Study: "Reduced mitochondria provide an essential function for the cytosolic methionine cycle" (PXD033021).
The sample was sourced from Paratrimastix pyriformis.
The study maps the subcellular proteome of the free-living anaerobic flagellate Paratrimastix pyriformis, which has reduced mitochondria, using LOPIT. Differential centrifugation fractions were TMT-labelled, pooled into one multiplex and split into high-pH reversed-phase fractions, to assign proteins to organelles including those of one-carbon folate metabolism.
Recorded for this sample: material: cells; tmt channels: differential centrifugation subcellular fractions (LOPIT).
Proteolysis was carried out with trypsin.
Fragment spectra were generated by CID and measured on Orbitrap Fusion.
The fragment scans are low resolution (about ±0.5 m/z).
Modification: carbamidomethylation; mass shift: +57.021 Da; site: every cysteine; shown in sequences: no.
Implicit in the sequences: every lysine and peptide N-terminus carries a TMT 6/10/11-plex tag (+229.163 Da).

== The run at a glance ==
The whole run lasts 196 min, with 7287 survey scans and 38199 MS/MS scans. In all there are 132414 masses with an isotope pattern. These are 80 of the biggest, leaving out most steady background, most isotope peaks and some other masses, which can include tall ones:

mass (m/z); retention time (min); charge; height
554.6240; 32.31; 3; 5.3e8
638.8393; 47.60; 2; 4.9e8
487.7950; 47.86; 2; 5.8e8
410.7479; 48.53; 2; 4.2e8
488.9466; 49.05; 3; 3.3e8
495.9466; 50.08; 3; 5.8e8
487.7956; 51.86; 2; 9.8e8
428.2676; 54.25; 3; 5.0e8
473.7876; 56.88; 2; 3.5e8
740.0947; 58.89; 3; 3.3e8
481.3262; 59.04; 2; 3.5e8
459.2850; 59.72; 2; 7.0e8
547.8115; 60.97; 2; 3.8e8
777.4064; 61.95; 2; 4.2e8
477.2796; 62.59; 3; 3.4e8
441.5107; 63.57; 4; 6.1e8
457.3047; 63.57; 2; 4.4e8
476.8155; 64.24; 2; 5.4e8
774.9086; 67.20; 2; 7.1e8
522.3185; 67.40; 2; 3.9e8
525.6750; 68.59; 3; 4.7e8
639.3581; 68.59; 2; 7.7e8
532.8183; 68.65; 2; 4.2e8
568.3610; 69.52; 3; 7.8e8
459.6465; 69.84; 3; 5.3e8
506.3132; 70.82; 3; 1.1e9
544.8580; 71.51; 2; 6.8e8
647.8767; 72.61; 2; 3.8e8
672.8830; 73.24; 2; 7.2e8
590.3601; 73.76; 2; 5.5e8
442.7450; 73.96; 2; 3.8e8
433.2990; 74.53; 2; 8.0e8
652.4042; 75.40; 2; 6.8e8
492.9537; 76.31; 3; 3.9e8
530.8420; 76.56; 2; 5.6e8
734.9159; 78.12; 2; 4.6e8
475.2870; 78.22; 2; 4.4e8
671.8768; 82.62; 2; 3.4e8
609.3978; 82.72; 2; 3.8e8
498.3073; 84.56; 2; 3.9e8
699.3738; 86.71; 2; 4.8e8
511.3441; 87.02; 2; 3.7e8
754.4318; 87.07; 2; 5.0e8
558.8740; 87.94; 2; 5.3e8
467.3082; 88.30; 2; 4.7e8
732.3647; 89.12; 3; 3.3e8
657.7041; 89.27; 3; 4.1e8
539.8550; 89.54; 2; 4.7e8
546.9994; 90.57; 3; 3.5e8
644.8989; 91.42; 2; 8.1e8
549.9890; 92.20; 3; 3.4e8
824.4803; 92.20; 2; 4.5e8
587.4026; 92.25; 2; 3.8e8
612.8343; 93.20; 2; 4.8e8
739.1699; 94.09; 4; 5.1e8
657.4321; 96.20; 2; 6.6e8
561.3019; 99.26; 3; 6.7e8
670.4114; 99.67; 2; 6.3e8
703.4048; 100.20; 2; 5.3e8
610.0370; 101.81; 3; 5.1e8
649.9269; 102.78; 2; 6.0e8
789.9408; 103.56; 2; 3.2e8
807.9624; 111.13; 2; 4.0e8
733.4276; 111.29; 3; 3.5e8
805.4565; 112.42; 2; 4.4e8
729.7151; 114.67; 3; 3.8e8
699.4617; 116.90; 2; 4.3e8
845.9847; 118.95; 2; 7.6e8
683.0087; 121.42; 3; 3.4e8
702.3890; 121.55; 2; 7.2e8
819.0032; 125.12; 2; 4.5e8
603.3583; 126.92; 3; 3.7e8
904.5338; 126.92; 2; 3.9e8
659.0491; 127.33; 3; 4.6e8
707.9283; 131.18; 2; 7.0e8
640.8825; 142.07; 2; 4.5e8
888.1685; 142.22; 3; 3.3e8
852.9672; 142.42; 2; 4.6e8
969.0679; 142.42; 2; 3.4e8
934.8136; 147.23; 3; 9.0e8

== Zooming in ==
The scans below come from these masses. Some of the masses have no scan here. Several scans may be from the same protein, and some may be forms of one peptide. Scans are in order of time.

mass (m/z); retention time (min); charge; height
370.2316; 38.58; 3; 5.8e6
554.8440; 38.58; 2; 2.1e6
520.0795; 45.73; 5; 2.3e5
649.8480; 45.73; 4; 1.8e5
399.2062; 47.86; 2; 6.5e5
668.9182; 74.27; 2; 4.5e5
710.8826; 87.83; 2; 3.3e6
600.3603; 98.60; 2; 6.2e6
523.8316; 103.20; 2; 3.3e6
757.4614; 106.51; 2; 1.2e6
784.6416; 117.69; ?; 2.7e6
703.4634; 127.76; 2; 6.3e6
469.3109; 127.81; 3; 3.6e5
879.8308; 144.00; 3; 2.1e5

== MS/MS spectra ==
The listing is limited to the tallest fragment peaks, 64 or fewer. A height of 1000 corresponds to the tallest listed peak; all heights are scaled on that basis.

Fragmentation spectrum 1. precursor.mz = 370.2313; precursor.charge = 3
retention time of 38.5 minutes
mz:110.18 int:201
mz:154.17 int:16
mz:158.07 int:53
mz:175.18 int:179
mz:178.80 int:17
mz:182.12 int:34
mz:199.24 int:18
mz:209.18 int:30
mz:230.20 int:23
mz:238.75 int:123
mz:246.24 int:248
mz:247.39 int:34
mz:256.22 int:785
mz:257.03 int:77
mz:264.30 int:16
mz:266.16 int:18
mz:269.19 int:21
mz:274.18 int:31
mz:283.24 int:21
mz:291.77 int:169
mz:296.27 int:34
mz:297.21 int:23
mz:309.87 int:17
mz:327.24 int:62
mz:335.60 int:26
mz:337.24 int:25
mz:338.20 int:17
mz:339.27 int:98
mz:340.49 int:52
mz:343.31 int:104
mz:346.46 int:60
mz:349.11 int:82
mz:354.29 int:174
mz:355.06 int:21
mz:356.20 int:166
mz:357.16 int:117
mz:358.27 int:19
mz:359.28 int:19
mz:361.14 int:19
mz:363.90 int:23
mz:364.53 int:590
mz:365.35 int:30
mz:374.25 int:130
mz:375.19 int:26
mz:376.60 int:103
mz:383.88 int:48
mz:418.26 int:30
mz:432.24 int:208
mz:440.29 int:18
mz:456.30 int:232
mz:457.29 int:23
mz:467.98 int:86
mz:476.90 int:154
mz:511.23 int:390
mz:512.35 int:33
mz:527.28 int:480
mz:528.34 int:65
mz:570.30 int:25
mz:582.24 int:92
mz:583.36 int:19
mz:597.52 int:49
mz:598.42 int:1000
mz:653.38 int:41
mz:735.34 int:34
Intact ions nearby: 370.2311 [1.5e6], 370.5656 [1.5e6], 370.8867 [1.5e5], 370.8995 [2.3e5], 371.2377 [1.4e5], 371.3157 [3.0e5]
Candidate sequences:
  LIAAHQAR (confidence 99%)
What each peak is: 175.18 [y1], 246.24 [y2], 374.25 [y3], 511.23 [y4], 256.22 [y4^2], 582.24 [y5], 291.77 [y5^2], 653.38 [y6], 327.24 [y6^2], 383.88 [y7^2], 343.31 [b1], 456.30 [b2], 527.28 [b3], 598.42 [b4], 735.34 [b5], 432.24 [b6^2], 467.98 [b7^2], 158.07 [y1-NH3], 356.20 [y3-H2O], 364.53 [precursor-H2O^3], 110.18 [imm H], 375.19 [y3 13C], 457.29 [b2 13C], 512.35 [y4 13C], 528.34 [b3 13C], 583.36 [y5 13C]

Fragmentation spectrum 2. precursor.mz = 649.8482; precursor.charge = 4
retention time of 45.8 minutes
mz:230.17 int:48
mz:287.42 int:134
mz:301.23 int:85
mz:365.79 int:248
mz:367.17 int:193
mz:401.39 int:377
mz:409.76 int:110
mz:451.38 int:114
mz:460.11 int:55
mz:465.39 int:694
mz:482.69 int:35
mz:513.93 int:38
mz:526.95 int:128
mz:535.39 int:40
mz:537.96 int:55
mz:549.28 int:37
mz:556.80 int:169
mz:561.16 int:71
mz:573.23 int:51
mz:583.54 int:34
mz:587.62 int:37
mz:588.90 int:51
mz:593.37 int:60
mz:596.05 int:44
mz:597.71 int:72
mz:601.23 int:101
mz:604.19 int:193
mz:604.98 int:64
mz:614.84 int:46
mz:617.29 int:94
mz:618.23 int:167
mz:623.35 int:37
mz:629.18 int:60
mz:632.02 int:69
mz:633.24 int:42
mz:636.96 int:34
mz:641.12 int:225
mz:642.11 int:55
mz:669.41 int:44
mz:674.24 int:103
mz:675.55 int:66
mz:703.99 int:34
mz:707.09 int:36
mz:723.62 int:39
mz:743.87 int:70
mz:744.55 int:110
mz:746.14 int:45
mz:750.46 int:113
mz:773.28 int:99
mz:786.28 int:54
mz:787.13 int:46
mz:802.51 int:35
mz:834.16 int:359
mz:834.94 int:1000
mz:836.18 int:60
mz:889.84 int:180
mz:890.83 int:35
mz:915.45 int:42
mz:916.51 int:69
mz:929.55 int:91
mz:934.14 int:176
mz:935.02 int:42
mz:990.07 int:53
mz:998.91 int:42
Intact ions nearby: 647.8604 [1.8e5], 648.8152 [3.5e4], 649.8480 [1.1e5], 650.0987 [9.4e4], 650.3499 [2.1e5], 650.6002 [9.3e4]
Candidate sequences:
  HPHEAQPAGPHGVHQLTIVGER (confidence 99%)
What each peak is: 460.11 [y4], 287.42 [y5^2], 674.24 [y6], 915.45 [y8], 526.95 [y9^2], 750.46 [y14^2], 834.94 [y16^2], 556.80 [y16^3], 934.14 [y18^2], 367.17 [b1], 601.23 [b3], 301.23 [b3^2], 365.79 [b4^2], 401.39 [b5^2], 929.55 [b6], 465.39 [b6^2], 604.19 [b15^3], 773.28 [b13^2 or a5]

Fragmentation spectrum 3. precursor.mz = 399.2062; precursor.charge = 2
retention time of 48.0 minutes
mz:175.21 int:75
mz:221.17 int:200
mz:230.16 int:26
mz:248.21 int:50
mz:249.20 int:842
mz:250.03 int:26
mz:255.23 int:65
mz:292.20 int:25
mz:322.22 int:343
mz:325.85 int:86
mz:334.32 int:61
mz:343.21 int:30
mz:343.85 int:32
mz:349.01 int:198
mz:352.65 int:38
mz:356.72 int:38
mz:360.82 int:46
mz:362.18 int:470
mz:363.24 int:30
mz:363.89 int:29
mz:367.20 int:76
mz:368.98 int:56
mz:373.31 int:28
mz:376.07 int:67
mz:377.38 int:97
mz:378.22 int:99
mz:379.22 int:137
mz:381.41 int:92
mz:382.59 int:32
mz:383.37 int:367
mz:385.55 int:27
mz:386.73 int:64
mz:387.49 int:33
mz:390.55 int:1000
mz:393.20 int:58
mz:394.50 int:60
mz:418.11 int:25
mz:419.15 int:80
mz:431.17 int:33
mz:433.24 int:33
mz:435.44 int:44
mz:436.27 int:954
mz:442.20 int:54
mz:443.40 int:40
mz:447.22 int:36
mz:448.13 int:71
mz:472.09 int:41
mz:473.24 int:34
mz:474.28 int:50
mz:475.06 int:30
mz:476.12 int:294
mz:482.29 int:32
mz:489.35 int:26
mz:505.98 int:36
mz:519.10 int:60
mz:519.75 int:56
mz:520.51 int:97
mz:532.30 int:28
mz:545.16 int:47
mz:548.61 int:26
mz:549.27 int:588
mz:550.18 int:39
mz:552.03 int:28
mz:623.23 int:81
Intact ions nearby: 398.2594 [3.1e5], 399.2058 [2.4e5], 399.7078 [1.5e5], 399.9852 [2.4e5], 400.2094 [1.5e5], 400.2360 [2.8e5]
Candidate sequences: unknown

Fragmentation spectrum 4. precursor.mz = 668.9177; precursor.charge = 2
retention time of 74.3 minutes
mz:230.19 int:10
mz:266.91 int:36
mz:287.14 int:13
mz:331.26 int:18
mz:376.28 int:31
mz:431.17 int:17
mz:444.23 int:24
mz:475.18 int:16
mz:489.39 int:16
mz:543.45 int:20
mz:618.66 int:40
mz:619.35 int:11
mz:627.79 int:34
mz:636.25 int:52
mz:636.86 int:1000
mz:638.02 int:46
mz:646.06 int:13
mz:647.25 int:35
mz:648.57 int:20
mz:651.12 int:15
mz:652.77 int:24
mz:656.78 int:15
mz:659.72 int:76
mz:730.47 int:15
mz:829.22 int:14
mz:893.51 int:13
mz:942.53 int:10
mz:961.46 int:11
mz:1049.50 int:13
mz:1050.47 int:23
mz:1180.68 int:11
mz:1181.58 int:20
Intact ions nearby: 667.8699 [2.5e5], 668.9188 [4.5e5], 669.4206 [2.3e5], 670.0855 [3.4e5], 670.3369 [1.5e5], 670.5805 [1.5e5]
Candidate sequences:
  TIVM(ox)ATVK (confidence 90%)
What each peak is: 376.28 [y1], 647.25 [y4], 444.23 [b2], 543.45 [b3]

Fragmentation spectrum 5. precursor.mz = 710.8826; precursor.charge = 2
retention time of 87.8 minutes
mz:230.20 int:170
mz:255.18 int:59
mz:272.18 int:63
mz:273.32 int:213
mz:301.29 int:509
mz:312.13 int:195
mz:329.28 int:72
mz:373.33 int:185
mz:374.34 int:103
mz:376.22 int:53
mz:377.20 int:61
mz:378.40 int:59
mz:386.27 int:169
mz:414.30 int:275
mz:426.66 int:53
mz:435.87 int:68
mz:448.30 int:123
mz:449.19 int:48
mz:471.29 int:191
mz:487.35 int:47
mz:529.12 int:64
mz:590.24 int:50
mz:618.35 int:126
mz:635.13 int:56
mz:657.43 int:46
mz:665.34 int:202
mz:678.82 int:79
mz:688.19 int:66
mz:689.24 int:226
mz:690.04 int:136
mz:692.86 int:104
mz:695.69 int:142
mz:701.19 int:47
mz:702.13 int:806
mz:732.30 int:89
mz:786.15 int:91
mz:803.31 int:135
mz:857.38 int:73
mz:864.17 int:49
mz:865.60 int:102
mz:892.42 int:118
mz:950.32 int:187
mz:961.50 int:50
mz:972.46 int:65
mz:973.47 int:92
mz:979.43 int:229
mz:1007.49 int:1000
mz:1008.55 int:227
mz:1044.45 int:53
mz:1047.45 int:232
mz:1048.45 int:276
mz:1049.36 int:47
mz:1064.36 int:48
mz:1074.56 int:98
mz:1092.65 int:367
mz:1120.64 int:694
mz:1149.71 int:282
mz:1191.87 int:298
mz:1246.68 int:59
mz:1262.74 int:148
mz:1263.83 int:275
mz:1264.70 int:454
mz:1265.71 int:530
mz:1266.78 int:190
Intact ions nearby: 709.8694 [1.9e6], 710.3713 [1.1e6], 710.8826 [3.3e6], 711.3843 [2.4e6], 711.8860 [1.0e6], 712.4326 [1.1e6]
Candidate sequences:
  AIGFNCSLGPR (confidence 99%)
What each peak is: 272.18 [y2], 329.28 [y3], 689.24 [y6], 803.31 [y7], 950.32 [y8], 1007.49 [y9], 1120.64 [y10], 301.29 [b1], 414.30 [b2], 471.29 [b3], 618.35 [b4], 732.30 [b5], 892.42 [b6], 979.43 [b7], 1092.65 [b8], 1149.71 [b9], 1246.68 [b10], 255.18 [y2-NH3], 312.13 [y3-NH3], 961.50 [b7-H2O], 1074.56 [b8-H2O], 273.32 [a1], 386.27 [a2], 702.13 [precursor-H2O^2], 1008.55 [y9 13C]

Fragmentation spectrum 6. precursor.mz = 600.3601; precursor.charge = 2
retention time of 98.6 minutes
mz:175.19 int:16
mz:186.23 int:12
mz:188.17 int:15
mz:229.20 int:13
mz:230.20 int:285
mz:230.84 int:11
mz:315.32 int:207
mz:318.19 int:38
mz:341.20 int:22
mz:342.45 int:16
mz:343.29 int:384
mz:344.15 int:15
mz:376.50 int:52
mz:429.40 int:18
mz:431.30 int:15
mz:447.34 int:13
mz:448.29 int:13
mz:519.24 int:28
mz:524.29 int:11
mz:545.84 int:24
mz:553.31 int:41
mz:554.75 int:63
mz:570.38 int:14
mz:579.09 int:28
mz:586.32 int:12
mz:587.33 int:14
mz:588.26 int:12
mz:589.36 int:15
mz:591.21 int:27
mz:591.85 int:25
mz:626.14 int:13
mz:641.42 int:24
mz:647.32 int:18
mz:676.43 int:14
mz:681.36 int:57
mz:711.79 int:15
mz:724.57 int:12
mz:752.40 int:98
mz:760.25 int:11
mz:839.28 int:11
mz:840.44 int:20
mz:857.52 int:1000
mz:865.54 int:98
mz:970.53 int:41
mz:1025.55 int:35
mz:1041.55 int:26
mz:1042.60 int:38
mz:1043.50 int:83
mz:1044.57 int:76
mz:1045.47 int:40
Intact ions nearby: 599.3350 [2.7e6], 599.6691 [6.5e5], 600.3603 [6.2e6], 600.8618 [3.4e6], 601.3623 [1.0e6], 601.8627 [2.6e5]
Candidate sequences:
  LPLQALCR (confidence 99%)
What each peak is: 519.24 [y4], 857.52 [y7], 343.29 [b1], 553.31 [b3], 681.36 [b4], 752.40 [b5], 865.54 [b6], 1025.55 [b7], 318.19 [y2-NH3], 840.44 [y7-NH3], 315.32 [a1]

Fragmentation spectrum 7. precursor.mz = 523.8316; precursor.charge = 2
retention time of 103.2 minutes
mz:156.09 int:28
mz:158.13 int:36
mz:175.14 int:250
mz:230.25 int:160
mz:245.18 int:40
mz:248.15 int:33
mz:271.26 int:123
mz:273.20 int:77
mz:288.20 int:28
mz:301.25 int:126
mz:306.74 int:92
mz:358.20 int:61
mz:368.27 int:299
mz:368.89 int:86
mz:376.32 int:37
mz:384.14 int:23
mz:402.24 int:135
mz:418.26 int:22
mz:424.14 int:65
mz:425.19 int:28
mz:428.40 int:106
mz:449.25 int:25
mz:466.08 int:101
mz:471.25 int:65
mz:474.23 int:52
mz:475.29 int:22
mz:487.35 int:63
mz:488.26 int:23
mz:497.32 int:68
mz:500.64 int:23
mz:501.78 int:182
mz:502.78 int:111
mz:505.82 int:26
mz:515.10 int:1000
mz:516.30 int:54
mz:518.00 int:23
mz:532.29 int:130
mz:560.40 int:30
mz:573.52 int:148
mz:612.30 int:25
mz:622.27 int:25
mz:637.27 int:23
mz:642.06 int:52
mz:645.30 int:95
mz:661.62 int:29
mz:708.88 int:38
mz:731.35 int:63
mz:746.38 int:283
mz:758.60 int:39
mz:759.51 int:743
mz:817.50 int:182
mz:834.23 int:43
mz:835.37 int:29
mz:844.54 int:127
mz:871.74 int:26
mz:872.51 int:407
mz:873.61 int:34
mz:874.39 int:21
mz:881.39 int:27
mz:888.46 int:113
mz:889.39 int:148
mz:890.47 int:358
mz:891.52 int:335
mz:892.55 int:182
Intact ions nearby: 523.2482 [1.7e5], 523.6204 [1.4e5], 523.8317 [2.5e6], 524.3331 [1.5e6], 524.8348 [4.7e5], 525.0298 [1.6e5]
Candidate sequences:
  ATLPFLR (confidence 99%)
What each peak is: 175.14 [y1], 288.20 [y2], 532.29 [y4], 645.30 [y5], 746.38 [y6], 301.25 [b1], 402.24 [b2], 612.30 [b4], 759.51 [b5], 872.51 [b6], 158.13 [y1-NH3], 271.26 [y2-NH3], 418.26 [y3-NH3], 384.14 [b2-H2O], 497.32 [b3-H2O], 273.20 [a1], 487.35 [a3], 844.54 [a6], 515.10 [precursor-H2O^2], 873.61 [b6 13C]

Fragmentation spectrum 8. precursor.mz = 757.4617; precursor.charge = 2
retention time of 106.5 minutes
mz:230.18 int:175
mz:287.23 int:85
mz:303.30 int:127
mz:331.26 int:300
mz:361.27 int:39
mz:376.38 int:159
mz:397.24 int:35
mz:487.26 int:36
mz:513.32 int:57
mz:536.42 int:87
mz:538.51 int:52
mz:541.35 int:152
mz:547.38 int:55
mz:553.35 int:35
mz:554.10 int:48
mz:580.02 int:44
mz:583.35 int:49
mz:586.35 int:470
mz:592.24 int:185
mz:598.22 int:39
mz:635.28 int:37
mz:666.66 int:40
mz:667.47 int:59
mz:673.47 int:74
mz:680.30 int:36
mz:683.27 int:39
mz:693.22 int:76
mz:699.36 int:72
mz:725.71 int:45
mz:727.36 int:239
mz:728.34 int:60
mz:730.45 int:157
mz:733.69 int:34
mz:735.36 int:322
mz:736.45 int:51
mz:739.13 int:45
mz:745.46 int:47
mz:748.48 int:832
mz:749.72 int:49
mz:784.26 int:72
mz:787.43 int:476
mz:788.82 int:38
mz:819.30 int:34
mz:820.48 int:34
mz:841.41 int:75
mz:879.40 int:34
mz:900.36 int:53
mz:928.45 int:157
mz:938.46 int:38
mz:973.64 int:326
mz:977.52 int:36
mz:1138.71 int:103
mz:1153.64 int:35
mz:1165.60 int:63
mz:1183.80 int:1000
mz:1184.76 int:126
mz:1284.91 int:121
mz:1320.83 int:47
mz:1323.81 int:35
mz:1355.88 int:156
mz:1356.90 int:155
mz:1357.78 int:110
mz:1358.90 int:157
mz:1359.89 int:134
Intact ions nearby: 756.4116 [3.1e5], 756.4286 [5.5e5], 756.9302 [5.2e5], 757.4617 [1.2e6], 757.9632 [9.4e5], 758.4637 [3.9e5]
Candidate sequences:
  TPLWGGSPLK (confidence 99%)
What each peak is: 376.38 [y1], 586.35 [y3], 673.47 [y4], 730.45 [y5], 787.43 [y6], 973.64 [y7], 487.26 [y7^2], 1183.80 [y9], 592.24 [y9^2], 331.26 [b1], 541.35 [b3], 727.36 [b4], 784.26 [b5], 841.41 [b6], 928.45 [b7], 1138.71 [b9], 1165.60 [y9-H2O], 303.30 [a1], 513.32 [a3], 699.36 [a4], 748.48 [precursor-H2O^2], 728.34 [b4 13C], 1184.76 [y9 13C]

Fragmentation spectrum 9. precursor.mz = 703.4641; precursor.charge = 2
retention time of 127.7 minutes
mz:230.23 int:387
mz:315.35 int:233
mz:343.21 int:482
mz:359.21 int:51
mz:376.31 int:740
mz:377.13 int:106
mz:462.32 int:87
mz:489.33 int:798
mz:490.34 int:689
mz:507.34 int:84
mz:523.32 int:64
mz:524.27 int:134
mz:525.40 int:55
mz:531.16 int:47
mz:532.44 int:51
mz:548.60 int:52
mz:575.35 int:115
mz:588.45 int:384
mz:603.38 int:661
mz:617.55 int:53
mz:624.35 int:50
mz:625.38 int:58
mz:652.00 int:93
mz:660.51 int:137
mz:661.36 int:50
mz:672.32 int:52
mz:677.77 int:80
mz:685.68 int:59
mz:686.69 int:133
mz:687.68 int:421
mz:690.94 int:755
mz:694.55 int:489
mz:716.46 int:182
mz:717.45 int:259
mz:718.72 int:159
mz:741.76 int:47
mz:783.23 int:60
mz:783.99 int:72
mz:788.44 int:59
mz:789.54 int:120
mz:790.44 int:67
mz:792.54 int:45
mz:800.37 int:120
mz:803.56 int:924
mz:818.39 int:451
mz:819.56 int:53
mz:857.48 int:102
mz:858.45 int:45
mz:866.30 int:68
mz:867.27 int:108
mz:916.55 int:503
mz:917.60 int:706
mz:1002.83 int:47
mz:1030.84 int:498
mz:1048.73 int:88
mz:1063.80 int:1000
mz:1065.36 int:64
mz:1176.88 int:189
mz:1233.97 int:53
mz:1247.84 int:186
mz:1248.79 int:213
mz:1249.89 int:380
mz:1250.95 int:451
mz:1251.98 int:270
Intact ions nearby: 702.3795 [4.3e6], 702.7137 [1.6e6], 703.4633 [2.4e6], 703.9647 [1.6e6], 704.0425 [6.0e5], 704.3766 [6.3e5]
Candidate sequences:
  LFLSQVLK (confidence 99%)
What each peak is: 376.31 [y1], 489.33 [y2], 588.45 [y3], 716.46 [y4], 803.56 [y5], 916.55 [y6], 1063.80 [y7], 532.44 [y7^2], 343.21 [b1], 603.38 [b3], 818.39 [b5], 917.60 [b6], 523.32 [y7-H2O^2], 672.32 [b4-H2O], 315.35 [a1], 462.32 [a2], 575.35 [a3], 694.55 [precursor-H2O^2], 377.13 [y1 13C], 819.56 [b5 13C]

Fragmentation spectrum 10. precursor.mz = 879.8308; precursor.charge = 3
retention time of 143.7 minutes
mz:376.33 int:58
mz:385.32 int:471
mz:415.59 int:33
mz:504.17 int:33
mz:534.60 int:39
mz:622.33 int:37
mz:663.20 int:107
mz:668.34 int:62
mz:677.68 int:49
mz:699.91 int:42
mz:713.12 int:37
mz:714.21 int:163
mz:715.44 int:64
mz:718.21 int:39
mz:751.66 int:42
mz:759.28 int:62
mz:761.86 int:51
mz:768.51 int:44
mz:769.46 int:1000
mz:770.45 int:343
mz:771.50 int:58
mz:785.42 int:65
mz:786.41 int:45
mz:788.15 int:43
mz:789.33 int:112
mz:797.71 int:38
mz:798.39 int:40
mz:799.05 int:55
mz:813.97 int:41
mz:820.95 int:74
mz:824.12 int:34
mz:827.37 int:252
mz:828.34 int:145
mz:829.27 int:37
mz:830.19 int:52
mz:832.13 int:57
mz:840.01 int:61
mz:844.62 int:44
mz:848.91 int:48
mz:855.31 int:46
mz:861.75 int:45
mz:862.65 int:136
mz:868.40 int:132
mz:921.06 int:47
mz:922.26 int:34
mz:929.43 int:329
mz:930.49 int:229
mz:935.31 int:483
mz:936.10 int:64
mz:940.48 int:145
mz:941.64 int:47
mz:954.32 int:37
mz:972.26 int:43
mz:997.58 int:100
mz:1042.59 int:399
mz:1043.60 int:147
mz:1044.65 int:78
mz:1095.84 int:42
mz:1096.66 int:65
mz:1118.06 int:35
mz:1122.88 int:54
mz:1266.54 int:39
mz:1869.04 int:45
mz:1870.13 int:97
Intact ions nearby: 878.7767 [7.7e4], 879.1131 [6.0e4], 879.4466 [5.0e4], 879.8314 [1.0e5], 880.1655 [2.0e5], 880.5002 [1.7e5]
Candidate sequences:
  ESAIEAVLPTLTDADIPPAQK (confidence 99%)
What each peak is: 376.33 [y1], 504.17 [y2], 769.46 [y5], 385.32 [y5^2], 997.58 [y7], 798.39 [y13^2], 940.48 [y16^2], 1096.66 [y19^2], 759.28 [b5], 929.43 [b7], 1042.59 [b8], 785.42 [b13^2], 820.95 [b14^2], 1869.04 [b16], 935.31 [b16^2], 789.33 [y13-H2O^2], 668.34 [b11-H2O^2], 770.45 [y5 13C], 930.49 [b7 13C], 1043.60 [b8 13C]

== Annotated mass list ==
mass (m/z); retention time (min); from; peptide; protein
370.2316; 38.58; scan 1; LIAAHQAR; Methionine synthase (A0ABQ8UIL1)
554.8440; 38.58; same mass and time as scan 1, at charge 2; LIAAHQAR; Methionine synthase (A0ABQ8UIL1)
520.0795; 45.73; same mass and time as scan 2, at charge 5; HPHEAQPAGPHGVHQLTIVGER; Methionine synthase (A0ABQ8UIL1)
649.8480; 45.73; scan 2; HPHEAQPAGPHGVHQLTIVGER; Methionine synthase (A0ABQ8UIL1)
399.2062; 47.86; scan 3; unknown; -
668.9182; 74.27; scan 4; TIVM(ox)ATVK; Methionine synthase (A0ABQ8UIL1)
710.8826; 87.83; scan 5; AIGFNCSLGPR; Methionine synthase (A0ABQ8UIL1)
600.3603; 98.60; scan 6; LPLQALCR; Methionine synthase (A0ABQ8UIL1)
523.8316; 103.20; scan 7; ATLPFLR; Methionine synthase (A0ABQ8UIL1)
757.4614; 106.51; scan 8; TPLWGGSPLK; Ubiquitin carboxyl-terminal hydrolase (A0ABQ8U851)
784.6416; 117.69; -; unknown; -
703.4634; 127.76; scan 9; LFLSQVLK; Methionine synthase (A0ABQ8UIL1)
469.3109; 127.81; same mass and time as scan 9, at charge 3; LFLSQVLK; Methionine synthase (A0ABQ8UIL1)
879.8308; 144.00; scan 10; ESAIEAVLPTLTDADIPPAQK; Ubiquitin carboxyl-terminal hydrolase (A0ABQ8U851)

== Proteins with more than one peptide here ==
- Scans 1, 2, 4, 5, 6, 7 and 9: 7 peptides of Methionine synthase (PAPYR_5128, A0ABQ8UIL1). These scans cover residues 240-250, 254-261, 365-386, 696-703, 750-757, 908-915 and 1050-1056 of its 1103 residues.
- Scans 8 and 10: 2 peptides of Ubiquitin carboxyl-terminal hydrolase (PAPYR_10745, A0ABQ8U851). These scans cover residues 521-530 and 543-563 of its 1613 residues.